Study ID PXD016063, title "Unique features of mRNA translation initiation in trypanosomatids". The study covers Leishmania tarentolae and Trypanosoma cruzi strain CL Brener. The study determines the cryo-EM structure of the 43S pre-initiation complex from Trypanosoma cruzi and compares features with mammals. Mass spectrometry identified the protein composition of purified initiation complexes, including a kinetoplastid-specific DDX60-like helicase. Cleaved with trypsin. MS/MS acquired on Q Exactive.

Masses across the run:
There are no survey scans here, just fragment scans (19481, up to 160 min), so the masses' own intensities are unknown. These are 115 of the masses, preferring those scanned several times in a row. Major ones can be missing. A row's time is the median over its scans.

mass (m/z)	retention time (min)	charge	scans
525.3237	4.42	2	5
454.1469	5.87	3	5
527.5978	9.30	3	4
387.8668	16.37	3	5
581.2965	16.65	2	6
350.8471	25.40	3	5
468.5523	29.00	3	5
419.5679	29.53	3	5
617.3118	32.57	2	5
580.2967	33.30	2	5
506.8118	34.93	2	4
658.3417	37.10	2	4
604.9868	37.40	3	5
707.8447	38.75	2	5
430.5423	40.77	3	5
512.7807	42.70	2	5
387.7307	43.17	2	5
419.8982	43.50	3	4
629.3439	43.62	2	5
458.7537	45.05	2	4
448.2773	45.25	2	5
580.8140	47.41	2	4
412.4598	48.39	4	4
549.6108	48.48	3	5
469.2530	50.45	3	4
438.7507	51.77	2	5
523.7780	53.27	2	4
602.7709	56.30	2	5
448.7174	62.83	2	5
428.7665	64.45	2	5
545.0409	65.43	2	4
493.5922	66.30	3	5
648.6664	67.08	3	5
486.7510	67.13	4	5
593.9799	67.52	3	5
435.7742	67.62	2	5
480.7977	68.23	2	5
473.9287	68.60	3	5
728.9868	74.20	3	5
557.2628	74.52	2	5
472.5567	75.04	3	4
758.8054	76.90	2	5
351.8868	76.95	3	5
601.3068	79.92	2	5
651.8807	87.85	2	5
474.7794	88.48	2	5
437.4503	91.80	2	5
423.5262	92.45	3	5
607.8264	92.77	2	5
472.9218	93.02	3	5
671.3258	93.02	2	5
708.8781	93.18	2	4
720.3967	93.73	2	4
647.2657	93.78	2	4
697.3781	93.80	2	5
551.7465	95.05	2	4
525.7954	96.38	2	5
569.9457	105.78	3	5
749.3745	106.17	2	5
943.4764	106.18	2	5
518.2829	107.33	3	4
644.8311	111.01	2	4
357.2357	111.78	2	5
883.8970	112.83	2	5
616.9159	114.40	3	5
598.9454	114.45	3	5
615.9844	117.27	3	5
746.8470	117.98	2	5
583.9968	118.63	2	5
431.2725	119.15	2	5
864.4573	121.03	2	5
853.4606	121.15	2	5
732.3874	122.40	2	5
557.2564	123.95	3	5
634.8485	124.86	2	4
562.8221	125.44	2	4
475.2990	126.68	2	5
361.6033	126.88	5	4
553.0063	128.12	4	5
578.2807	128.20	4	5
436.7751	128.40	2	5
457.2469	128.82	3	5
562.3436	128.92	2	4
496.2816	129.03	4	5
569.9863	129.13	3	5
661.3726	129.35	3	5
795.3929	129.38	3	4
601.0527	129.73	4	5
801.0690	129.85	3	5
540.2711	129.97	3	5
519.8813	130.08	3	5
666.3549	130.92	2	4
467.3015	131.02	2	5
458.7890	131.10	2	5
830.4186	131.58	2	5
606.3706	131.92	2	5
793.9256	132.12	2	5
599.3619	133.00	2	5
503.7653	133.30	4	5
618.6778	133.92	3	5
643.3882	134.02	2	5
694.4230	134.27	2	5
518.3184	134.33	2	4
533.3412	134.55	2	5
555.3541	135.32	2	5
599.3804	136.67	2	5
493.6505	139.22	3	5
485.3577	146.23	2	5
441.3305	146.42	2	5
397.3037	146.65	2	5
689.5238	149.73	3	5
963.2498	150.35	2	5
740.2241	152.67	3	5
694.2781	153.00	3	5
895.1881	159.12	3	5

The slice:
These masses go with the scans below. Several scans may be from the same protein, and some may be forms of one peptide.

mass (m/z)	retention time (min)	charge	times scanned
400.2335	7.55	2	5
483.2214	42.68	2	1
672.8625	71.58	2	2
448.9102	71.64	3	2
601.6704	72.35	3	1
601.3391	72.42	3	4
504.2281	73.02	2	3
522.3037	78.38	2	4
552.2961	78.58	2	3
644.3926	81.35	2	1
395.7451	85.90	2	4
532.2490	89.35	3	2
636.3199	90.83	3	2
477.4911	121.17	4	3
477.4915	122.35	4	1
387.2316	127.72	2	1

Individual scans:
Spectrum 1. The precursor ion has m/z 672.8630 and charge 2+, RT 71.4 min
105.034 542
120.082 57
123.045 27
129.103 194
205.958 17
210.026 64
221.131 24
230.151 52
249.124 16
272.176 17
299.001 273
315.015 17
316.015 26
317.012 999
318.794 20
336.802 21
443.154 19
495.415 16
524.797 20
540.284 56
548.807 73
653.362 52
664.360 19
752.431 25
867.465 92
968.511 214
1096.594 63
Fragment ions: y4 540.284; y5 +L 653.362; y6 +V 752.431; y7 +D 867.465; y8 +T 968.511; y9 +K 1096.594; y9++ 548.807; b2 +FT 249.124; a2 221.131; parent-NH3++ 664.360; Imm-F 120.082
Proposed peptides: {"FTKTDVLTTYR": 0.99}

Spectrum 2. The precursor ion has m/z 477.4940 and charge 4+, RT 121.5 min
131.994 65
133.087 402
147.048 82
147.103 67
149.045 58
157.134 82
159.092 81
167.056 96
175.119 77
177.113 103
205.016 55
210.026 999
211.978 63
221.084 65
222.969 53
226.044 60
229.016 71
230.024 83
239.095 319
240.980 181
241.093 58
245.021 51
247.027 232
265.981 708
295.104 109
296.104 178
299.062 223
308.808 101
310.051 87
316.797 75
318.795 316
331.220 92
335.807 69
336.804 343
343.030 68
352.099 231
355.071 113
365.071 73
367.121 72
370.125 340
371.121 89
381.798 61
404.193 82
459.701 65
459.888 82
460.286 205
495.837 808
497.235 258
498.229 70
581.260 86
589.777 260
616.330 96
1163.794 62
Fragment ions: y1 +R 175.119; y2 +R 331.220; y6++ 404.193; y7++ +W 497.235; y9++ +GQ 589.777; b6 616.330; y9-NH3++ 581.260; a2 157.134; Imm-W 159.092
Proposed peptides: {"ALKTDSLGQWTEMDRR": 0.90}

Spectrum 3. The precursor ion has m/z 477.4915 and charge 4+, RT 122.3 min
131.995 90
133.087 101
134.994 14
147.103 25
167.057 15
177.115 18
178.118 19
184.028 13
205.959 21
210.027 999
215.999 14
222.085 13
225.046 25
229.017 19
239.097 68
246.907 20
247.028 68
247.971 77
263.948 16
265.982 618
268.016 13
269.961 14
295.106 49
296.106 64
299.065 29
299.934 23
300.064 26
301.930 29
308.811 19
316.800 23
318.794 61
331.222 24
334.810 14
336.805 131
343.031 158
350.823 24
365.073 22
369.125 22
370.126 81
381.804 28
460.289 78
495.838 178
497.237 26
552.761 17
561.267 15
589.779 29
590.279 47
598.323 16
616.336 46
Same precursor as scan 2. Shared peaks include scan 2's b6, y2, y7++ and y9++.
Fragment ions: y2 +RR 331.222; y7++ 497.237; y8++ +Q 561.267; y9++ +G 589.779; b6 616.336; b6-H2O 598.323
Proposed peptides: {"ALKTDSLGQWTEMDRR": 0.90}

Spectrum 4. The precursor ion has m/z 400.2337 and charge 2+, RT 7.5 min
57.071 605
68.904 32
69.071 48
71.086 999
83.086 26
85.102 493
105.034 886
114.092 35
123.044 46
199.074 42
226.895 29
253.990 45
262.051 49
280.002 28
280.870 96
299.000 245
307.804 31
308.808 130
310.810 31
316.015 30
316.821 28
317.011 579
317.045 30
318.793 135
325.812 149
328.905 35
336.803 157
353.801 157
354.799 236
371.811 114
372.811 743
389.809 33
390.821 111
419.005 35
Fragment ions: -
Proposed peptides: no reliable match

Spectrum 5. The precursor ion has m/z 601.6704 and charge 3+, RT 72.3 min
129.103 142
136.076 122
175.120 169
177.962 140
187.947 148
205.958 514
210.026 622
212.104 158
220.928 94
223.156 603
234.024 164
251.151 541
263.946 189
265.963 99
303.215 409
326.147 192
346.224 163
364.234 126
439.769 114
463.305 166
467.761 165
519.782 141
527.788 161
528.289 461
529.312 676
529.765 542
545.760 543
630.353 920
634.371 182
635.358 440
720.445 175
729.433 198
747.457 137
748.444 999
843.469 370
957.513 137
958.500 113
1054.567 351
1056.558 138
Fragment ions: y1 +R 175.120; y2 +K 303.215; y4 +PE 529.312; y5 +T 630.353; y6 +V 729.433; y7 +N 843.469; y8 +N 957.513; y9 +P 1054.567; y9++ 527.788; b2 +HI 251.151; b3 +I 364.234; b4 +V 463.305; b6 +N[Deamidated]G 635.358; b7 +L 748.444; b3-H2O 346.224; b10-NH3 1056.558; b10-H2O++ 528.289; a2 223.156; a7 720.445; int PN 212.104; int PNN 326.147
Proposed peptides: {"HIIVN[Deamidated]GLPNNVTPEKR as its M+1 isotope": 0.90}

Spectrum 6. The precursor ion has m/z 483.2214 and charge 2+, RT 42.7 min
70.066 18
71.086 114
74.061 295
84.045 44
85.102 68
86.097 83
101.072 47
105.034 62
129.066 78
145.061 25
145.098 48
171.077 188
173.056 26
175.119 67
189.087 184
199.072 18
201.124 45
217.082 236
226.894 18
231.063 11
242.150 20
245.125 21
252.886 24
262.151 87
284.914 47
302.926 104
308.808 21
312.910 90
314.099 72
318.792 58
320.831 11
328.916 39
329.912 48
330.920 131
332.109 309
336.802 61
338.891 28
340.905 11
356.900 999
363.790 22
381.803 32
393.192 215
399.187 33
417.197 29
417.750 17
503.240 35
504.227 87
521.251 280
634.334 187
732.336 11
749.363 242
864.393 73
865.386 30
Fragment ions: y1 +R 175.119; y2 +S 262.151; y3 +M 393.192; y4 +Q 521.251; y5 +L 634.334; y6 +D 749.363; y7 +D 864.393; b2 +TD 217.082; b3 +D 332.109; y2-NH3 245.125; y4-H2O 503.240; y4-NH3 504.227; y6-NH3 732.336; b2-H2O 199.072; b3-H2O 314.099; a1 74.061; a2 189.087; int DD 231.063; int LQ 242.150; Imm-Q-NH3 84.045; Imm-L/I 86.097; Imm-Q 101.072
Proposed peptides: {"TDDLQMSR": 0.99}

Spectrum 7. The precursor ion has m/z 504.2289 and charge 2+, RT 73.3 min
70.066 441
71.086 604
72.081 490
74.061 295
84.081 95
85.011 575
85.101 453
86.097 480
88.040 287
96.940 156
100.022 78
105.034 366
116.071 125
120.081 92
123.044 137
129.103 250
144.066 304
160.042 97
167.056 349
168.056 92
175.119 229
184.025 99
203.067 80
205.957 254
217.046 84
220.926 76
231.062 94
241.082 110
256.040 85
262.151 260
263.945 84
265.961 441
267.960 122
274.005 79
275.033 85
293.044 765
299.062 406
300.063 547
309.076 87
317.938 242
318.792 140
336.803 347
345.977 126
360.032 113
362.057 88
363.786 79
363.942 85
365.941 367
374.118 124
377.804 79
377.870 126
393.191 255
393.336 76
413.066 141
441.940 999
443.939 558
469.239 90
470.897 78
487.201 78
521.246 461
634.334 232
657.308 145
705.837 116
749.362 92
Compared with scan 6, this peptide measures about 42.01 Da heavier. Shared peaks include that scan's y1, y2, y3, y4, y5 and y6. Moved by the same mass: that scan's b3 to 374.118.
Fragment ions: y1 +R 175.119; y2 +S 262.151; y3 +M 393.191; y4 +Q 521.246; y5 +L 634.334; y6 +D 749.362; b1 +[Acetyl]-T 144.066; b3 +DD 374.118; b4 +L 487.201; b2-H2O 241.082; a1 116.071; Imm-T 74.061; Imm-L/I 86.097; Imm-D 88.040
Proposed peptides: {"[Acetyl]-TDDLQMSR": 0.99}

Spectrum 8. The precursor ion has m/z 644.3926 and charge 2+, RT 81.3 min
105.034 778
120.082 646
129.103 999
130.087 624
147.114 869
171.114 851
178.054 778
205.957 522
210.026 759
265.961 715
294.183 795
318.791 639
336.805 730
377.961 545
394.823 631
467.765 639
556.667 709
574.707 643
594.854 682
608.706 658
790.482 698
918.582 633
Fragment ions: y1 +K 147.114; y2 +F 294.183; y7 790.482; y8 +K 918.582; b2 +VA 171.114; y1-H2O 129.103; y1-NH3 130.087; Imm-F 120.082
Proposed peptides: {"VAAQKQALALFK": 0.98}

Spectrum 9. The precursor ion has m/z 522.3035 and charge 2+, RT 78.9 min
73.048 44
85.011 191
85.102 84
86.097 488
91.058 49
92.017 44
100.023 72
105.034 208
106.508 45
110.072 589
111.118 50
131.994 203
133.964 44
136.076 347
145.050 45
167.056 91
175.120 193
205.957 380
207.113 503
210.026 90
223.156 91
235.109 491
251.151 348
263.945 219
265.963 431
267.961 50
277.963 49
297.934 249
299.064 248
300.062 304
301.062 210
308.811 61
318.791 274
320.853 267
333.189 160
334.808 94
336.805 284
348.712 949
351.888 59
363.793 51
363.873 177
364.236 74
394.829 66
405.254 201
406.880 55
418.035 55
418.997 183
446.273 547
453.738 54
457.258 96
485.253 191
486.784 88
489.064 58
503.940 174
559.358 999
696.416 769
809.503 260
Fragment ions: y1 +R 175.120; y3 +GT 333.189; y4 +I 446.273; y5 +L 559.358; y6 +H 696.416; y6++ 348.712; y7 +L 809.503; y7++ 405.254; y8++ +Y 486.784; b2 +AY 235.109; b4 +LH 485.253; a2 207.113; a4 457.258; int LH-CO 223.156; int LH 251.151; int LHL 364.236; Imm-L/I 86.097; Imm-H 110.072; Imm-Y 136.076
Proposed peptides: {"AYLHLIGTR": 0.99}

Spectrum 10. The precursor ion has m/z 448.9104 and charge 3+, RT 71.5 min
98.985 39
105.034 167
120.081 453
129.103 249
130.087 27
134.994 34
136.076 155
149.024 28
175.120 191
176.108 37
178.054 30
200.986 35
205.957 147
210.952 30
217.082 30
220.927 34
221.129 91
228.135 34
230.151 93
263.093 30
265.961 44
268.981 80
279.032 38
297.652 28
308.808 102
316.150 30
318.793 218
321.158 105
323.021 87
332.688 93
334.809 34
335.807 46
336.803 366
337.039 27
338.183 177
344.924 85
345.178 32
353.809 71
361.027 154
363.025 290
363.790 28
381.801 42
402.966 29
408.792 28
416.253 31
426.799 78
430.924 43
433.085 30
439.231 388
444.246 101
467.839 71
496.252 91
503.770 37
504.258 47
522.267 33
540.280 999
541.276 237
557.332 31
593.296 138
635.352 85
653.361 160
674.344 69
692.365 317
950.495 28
Fragment ions: y1 +R 175.120; y2 +Y 338.183; y3 +T 439.231; y4 +T 540.280; y5 +L 653.361; b5 593.296; b6 +V 692.365; y2-NH3 321.158; y4-H2O 522.267; y5-H2O 635.352; y8-H2O 950.495; b6-H2O 674.344; a2 221.129; int TD 217.082; int TK 230.151; int TDV 316.150; int KTD 345.178; int KTDV 444.246; Imm-F 120.081; Imm-Y 136.076
Proposed peptides: {"FTKTDVLTTYR": 0.99}

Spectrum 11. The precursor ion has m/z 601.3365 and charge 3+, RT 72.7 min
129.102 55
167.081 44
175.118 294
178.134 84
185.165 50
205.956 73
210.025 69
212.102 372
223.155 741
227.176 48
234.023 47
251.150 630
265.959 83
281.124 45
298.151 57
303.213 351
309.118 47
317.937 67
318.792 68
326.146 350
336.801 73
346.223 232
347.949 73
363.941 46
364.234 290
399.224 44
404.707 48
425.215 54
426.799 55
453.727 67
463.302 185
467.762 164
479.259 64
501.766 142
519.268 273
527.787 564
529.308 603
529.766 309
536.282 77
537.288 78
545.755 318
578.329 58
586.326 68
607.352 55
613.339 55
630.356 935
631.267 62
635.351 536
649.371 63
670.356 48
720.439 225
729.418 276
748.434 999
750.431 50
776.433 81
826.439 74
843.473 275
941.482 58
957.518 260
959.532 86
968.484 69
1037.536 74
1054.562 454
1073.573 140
Fragment ions: y1 +R 175.118; y2 +K 303.213; y4 +PE 529.308; y5 +T 630.356; y6 +V 729.418; y7 +N 843.473; y8 +N 957.518; y8++ 479.259; y9 +P 1054.562; y9++ 527.787; y12++ +N[Deamidated]GL 670.356; y14++ +IV 776.433; b2 +HI 251.150; b3 +I 364.234; b4 +V 463.302; b5 +N[Deamidated] 578.329; b6 +G 635.351; b7 +L 748.434; b9 +PN 959.532; b10 +N 1073.573; b10++ 537.288; y7-NH3 826.439; y9-NH3 1037.536; y9-NH3++ 519.268; b3-H2O 346.223; a2 223.155; a6 607.352; a7 720.439; int PN 212.102; int II 227.176; int PNN 326.146; int PNNV 425.215
Proposed peptides: {"HIIVN[Deamidated]GLPNNVTPEKR": 0.99}

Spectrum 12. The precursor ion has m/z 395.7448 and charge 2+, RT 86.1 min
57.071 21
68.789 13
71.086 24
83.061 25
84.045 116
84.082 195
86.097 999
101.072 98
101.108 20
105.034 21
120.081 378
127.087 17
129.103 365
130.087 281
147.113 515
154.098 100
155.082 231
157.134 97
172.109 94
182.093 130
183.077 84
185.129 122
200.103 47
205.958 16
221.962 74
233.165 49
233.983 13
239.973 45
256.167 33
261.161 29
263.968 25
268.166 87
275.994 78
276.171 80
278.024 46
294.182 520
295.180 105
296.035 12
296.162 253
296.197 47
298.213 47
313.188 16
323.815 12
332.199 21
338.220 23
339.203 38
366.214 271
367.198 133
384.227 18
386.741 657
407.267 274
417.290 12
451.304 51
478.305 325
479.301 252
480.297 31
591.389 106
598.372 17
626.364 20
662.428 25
Fragment ions: y1 +K 147.113; y2 +F 294.182; y3 +L 407.267; y4 +A 478.305; y5 +L 591.389; y5++ 296.197; y6 +A 662.428; b2 +QA 200.103; b3 +L 313.188; b4 +A 384.227; y1-H2O 129.103; y1-NH3 130.087; y2-H2O 276.171; b2-H2O 182.093; b2-NH3 183.077; b3-H2O 295.180; b3-NH3 296.162; b4-H2O 366.214; b4-NH3 367.198; b5-H2O 479.301; b6-H2O 626.364; a1 101.072; a2 172.109; parent-H2O++ 386.741; int AL-CO 157.134; int AL 185.129; int LF-CO 233.165; int ALA 256.167; int LF 261.161; int LAL 298.213; int ALF 332.199; Imm-Q-NH3 84.045; Imm-K-NH3 84.082; Imm-L/I 86.097; Imm-K 101.108; Imm-F 120.081
Proposed peptides: {"QALALFK": 0.99}

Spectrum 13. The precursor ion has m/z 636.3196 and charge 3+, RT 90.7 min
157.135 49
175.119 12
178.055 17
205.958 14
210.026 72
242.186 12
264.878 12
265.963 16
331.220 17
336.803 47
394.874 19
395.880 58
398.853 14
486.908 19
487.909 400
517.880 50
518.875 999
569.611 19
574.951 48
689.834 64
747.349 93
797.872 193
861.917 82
Fragment ions: y1 +R 175.119; y2 +R 331.220; y11++ 689.834; y12++ +D 747.349; y13++ +T 797.872; y14++ +K 861.917; y14+++ 574.951; a2 157.135
Proposed peptides: {"ALKTDSLGQWTEMDRR": 0.90}

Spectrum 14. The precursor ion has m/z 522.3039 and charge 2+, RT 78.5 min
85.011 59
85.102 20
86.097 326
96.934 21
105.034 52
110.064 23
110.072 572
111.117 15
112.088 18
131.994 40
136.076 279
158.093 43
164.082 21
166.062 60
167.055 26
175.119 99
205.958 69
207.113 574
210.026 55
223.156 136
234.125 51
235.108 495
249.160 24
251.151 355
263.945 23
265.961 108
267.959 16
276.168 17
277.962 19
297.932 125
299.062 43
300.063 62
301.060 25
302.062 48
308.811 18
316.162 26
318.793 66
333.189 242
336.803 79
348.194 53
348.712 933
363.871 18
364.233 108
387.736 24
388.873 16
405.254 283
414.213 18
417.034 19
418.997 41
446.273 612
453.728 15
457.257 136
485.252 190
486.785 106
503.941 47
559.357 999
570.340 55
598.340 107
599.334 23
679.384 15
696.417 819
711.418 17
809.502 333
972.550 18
The same precursor as scan 9 and at about the same time. Shared peaks include scan 9's y3, y4, y5, y6, y6++, y7, y7++ and y8++.
Fragment ions: y1 +R 175.119; y2 +T 276.168; y3 +G 333.189; y4 +I 446.273; y5 +L 559.357; y6 +H 696.417; y6++ 348.712; y7 +L 809.502; y7++ 405.254; y8++ +Y 486.785; b2 +AY 235.108; b3 +L 348.194; b4 +H 485.252; b5 +L 598.340; b6 +I 711.418; y1-NH3 158.093; y3-NH3 316.162; y6-NH3 679.384; b4-H2O++ 234.125; a2 207.113; a4 457.257; a5 570.340; int LH-CO 223.156; int LH 251.151; int LHL 364.233; int YLH 414.213; Imm-L/I 86.097; Imm-H 110.072; Imm-R-NH3 112.088; Imm-Y 136.076
Proposed peptides: {"AYLHLIGTR": 0.99}

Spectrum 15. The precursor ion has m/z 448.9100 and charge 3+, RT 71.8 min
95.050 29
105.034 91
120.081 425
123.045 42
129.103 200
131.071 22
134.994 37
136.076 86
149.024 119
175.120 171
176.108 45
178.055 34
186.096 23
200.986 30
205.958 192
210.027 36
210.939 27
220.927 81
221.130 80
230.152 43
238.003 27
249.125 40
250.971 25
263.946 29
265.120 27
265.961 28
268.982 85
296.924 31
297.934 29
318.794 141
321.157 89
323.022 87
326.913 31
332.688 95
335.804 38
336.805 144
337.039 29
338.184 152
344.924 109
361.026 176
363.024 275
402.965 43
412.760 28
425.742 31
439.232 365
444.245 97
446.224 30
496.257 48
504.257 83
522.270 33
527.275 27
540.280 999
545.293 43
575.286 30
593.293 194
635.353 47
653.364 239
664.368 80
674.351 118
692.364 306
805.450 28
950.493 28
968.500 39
The same precursor as scan 10 and at about the same time. The peaks in common include that scan's b5, b6, y1, y2, y3, y4 and y5.
Fragment ions: y1 +R 175.120; y2 +Y 338.184; y3 +T 439.232; y4 +T 540.280; y5 +L 653.364; y8 +TDV 968.500; b2 +FT 249.125; b5 +KTD 593.293; b6 +V 692.364; b7 +L 805.450; y2-NH3 321.157; y4-H2O 522.270; y5-H2O 635.353; y8-H2O 950.493; b5-H2O 575.286; b6-H2O 674.351; a2 221.130; a6 664.368; int TK 230.152; int TY 265.120; int KTDV 444.245; int TKTD 446.224; Imm-F 120.081; Imm-Y 136.076
Proposed peptides: {"FTKTDVLTTYR": 0.99}

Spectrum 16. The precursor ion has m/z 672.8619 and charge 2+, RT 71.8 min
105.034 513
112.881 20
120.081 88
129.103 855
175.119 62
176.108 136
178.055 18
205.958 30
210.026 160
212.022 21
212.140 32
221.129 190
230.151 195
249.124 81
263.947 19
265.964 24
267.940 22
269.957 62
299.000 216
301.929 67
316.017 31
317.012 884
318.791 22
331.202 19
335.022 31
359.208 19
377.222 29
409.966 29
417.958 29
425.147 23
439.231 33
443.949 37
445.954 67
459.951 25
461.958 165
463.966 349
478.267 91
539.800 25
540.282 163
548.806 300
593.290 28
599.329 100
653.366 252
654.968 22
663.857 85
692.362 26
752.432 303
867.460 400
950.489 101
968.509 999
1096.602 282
Same neutral mass as scan 10, at another charge and at about the same time. Recurring here: that scan's b5, b6, y1, y3, y4 and y5.
Fragment ions: y1 +R 175.119; y3 +TY 439.231; y4 +T 540.282; y5 +L 653.366; y6 +V 752.432; y7 +D 867.460; y8 +T 968.509; y9 +K 1096.602; y9++ 548.806; y10++ +T 599.329; b2 +FT 249.124; b3 +K 377.222; b4 +T 478.267; b5 +D 593.290; b6 +V 692.362; y8-H2O 950.489; y9-H2O++ 539.800; b3-H2O 359.208; a2 221.129; parent-H2O++ 663.857; int TK-H2O 212.140; int TK 230.151; Imm-F 120.081
Proposed peptides: {"FTKTDVLTTYR": 0.99}

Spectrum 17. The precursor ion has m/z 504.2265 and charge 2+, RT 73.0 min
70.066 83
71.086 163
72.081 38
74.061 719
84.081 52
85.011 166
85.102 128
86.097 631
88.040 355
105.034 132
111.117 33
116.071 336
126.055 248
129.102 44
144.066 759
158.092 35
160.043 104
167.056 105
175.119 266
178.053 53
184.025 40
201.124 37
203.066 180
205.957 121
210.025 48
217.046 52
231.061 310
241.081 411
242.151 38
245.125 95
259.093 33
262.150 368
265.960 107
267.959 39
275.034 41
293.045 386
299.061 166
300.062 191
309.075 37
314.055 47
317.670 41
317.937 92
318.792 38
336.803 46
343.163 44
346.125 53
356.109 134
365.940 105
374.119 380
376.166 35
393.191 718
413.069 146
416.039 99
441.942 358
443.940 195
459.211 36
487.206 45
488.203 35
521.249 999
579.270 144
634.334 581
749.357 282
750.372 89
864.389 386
Same precursor as scan 7 and at about the same time. Recurring here: that scan's b3, b4, y1, y2, y3, y4, y5 and y6.
Fragment ions: y1 +R 175.119; y2 +S 262.150; y3 +M 393.191; y4 +Q 521.249; y5 +L 634.334; y5++ 317.670; y6 +D 749.357; y7 +D 864.389; b1 +[Acetyl]-T 144.066; b2 +D 259.093; b3 +D 374.119; b4 +L 487.206; y1-NH3 158.092; y2-NH3 245.125; y3-NH3 376.166; b2-H2O 241.081; b3-H2O 356.109; a1 116.071; a3 346.125; a4 459.211; int DD-CO 203.066; int DD 231.061; int LQ 242.151; Imm-T 74.061; Imm-L/I 86.097; Imm-D 88.040
Proposed peptides: {"[Acetyl]-TDDLQMSR": 0.99}

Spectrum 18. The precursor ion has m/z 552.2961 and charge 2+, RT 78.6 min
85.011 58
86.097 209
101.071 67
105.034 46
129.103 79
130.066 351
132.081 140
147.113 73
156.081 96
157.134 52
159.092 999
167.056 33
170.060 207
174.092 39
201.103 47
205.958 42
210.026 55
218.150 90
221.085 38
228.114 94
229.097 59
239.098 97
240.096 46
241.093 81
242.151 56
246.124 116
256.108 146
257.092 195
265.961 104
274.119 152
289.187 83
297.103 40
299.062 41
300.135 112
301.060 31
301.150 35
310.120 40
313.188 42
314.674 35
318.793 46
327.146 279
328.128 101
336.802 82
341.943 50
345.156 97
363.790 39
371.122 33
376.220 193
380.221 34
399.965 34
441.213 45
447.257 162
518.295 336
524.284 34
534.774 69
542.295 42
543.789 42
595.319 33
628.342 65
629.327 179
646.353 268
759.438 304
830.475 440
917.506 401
Fragment ions: y1 +K 147.113; y2 +A 218.150; y3 +A 289.187; y4 +S 376.220; y5 +A 447.257; y6 +A 518.295; y7 +Q 646.353; y8 +L 759.438; y8++ 380.221; y9 +A 830.475; y10 +S 917.506; b2 +WS 274.119; b3 +A 345.156; y1-H2O 129.103; y7-H2O 628.342; y7-NH3 629.327; y7-H2O++ 314.674; b2-H2O 256.108; b3-H2O 327.146; a2 246.124; parent-NH3++ 543.789; int LQ 242.151; int AASA 301.150; int ALQ 313.188; Imm-L/I 86.097; Imm-Q 101.071; Imm-W 159.092
Proposed peptides: {"WSALQAASAAK": 0.99}

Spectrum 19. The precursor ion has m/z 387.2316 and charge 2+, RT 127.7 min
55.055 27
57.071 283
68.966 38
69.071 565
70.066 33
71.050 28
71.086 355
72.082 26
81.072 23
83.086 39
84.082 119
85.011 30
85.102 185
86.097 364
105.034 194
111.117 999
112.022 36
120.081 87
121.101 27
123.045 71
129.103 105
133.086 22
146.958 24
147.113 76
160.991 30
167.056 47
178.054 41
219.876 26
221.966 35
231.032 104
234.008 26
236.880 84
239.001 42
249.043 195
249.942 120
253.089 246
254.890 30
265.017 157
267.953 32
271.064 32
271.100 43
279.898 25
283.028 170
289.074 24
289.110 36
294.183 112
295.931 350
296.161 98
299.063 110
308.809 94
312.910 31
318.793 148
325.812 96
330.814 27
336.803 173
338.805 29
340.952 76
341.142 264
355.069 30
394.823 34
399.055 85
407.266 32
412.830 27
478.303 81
Compared with scan 12, the neutral mass is about 17.03 Da lighter. Shared peaks include that scan's y1, y2, y3 and y4. Moved by the same mass: that scan's b3 to 296.161.
Fragment ions: y1 +K 147.113; y2 +F 294.183; y3 +L 407.266; y4 +A 478.303; b3 +[Gln->pyro-Glu]-QAL 296.161; y1-H2O 129.103; Imm-K-NH3 84.082; Imm-L/I 86.097; Imm-F 120.081
Proposed peptides: {"[Gln->pyro-Glu]-QALALFK": 0.90}

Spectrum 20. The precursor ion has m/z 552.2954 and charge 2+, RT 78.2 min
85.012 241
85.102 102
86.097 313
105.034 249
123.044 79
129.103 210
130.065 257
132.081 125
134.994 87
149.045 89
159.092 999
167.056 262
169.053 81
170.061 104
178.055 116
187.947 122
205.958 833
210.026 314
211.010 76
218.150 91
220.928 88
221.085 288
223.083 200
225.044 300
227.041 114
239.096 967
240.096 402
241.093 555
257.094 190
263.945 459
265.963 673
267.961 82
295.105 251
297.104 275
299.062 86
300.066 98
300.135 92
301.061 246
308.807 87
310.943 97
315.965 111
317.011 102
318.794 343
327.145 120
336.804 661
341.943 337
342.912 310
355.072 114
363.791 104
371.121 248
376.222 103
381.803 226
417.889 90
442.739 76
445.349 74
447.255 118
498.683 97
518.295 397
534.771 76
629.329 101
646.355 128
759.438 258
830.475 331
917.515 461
The same precursor as scan 18 and at about the same time. Shared peaks include that scan's y2, y4, y5, y6, y7, y8, y9 and y10.
Fragment ions: y2 +AK 218.150; y4 +SA 376.222; y5 +A 447.255; y6 +A 518.295; y7 +Q 646.355; y8 +L 759.438; y9 +A 830.475; y10 +S 917.515; y1-H2O 129.103; y7-NH3 629.329; b3-H2O 327.145; Imm-L/I 86.097; Imm-W 159.092
Proposed peptides: {"WSALQAASAAK": 0.99}

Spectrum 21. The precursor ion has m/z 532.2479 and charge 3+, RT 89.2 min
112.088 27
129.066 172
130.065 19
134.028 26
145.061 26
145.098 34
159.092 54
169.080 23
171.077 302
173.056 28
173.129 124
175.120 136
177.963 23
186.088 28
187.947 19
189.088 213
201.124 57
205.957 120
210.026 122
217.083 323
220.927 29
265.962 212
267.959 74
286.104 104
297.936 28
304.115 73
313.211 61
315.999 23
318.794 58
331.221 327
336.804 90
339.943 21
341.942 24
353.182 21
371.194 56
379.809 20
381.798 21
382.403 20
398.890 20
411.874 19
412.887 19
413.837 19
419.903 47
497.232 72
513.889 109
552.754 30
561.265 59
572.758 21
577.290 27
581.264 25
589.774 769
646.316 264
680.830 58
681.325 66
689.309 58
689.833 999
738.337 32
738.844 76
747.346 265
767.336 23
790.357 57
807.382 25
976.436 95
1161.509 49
Compared with scan 3, the neutral mass is about 312.22 Da lighter. The peaks in common include that scan's y2, y7++, y8++ and y9++. Moved by the same mass: scan 3's b6 to 304.115 (b3 here).
Fragment ions: y1 +R 175.120; y2 +R 331.221; y4 +MD 577.290; y6 +TE 807.382; y7++ +W 497.232; y8++ +Q 561.265; y9++ +G 589.774; y10++ +L 646.316; y11++ +S 689.833; y12++ +D 747.346; b2 +TD 217.083; b3 +S 304.115; y2-H2O 313.211; y5-NH3 689.309; y6-NH3 790.357; y7-NH3 976.436; y8-NH3++ 552.754; y9-NH3 1161.509; y9-NH3++ 581.264; y11-H2O++ 680.830; y11-NH3++ 681.325; y12-H2O++ 738.337; b3-H2O 286.104; a2 189.088; int SL-CO 173.129; int GQ 186.088; int SL 201.124; Imm-R-NH3 112.088; Imm-W 159.092
Proposed peptides: {"TDSLGQWTEMDRR": 0.99}

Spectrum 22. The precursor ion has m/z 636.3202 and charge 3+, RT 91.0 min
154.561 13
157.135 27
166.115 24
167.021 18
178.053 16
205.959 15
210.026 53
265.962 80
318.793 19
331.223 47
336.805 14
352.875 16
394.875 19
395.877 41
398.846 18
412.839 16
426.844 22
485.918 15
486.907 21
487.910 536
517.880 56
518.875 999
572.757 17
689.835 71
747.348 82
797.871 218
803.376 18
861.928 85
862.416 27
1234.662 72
Same precursor as scan 13 and at about the same time. The peaks in common include scan 13's y2, y11++, y12++, y13++ and y14++.
Fragment ions: y2 +RR 331.223; y2++ 166.115; y11++ 689.835; y12++ +D 747.348; y13++ +T 797.871; y14++ +K 861.928; a2 157.135
Proposed peptides: {"ALKTDSLGQWTEMDRR": 0.90}

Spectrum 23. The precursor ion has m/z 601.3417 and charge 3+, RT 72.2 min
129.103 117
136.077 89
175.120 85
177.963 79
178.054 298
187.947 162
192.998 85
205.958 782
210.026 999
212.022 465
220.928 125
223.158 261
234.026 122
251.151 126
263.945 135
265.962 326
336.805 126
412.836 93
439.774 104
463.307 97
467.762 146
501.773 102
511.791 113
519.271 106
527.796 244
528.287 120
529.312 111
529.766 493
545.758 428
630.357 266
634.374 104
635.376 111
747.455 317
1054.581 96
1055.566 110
Fragment ions: y1 +R 175.120; y4 +PEK 529.312; y5 +T 630.357; y9 1054.581; y9++ 527.796; b2 +HI 251.151; b4 +IV 463.307; b6 +NG 634.374; b7 +L 747.455; y9-NH3++ 519.271; b10-NH3 1055.566; b10-NH3++ 528.287; a2 223.158; b6 isotope 635.376
Proposed peptides: {"HIIVNGLPNNVTPEKR as its M+1 isotope": 0.90}

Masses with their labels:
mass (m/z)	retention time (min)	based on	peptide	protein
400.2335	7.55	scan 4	no label	-
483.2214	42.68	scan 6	TDDLQMSR	Eukaryotic translation initiation factor 3 subunit b (A0A7J6YFE0)
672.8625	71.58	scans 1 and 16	FTKTDVLTTYR	Eukaryotic translation initiation factor 3 subunit b (A0A7J6YFE0)
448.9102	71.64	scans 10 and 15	FTKTDVLTTYR	Eukaryotic translation initiation factor 3 subunit b (A0A7J6YFE0)
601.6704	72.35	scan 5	HIIVN[Deamidated]GLPNNVTPEKR as its M+1 isotope	Eukaryotic translation initiation factor 3 subunit b (A0A7J6YFE0)
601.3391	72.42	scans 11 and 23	HIIVN[Deamidated]GLPNNVTPEKR	Eukaryotic translation initiation factor 3 subunit b (A0A7J6YFE0)
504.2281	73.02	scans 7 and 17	[Acetyl]-TDDLQMSR	Eukaryotic translation initiation factor 3 subunit b (A0A7J6YFE0)
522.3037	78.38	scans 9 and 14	AYLHLIGTR	40S ribosomal protein S6 (Q4DSU0)
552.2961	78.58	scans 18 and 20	WSALQAASAAK	Eukaryotic translation initiation factor 3 subunit b (A0A7J6YFE0)
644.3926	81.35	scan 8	VAAQKQALALFK	40S ribosomal protein S6 (Q4DSU0)
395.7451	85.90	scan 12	QALALFK	40S ribosomal protein S6 (Q4DSU0)
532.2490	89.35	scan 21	TDSLGQWTEMDRR	Eukaryotic translation initiation factor 3 subunit b (A0A7J6YFE0)
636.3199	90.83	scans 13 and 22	ALKTDSLGQWTEMDRR	Eukaryotic translation initiation factor 3 subunit b (A0A7J6YFE0)
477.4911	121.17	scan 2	ALKTDSLGQWTEMDRR	Eukaryotic translation initiation factor 3 subunit b (A0A7J6YFE0)
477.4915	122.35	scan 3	ALKTDSLGQWTEMDRR	Eukaryotic translation initiation factor 3 subunit b (A0A7J6YFE0)
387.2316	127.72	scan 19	[Gln->pyro-Glu]-QALALFK	40S ribosomal protein S6 (Q4DSU0)

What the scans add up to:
- Scans 1, 2, 3, 5, 6, 7, 10, 11, 13, 15, 16, 17, 18, 20, 21, 22 and 23: 6 peptides of Eukaryotic translation initiation factor 3 subunit b (ECC02_001500, A0A7J6YFE0, Trypanosoma cruzi). These scans cover residues 2-25, 83-104 and 164-179 of its 696 residues.
- Scans 8, 9, 12, 14 and 19: 3 peptides of 40S ribosomal protein S6 (Tc00.1047053510769.49, Q4DSU0, Trypanosoma cruzi). These scans cover residues 211-219 and 236-247 of its 250 residues.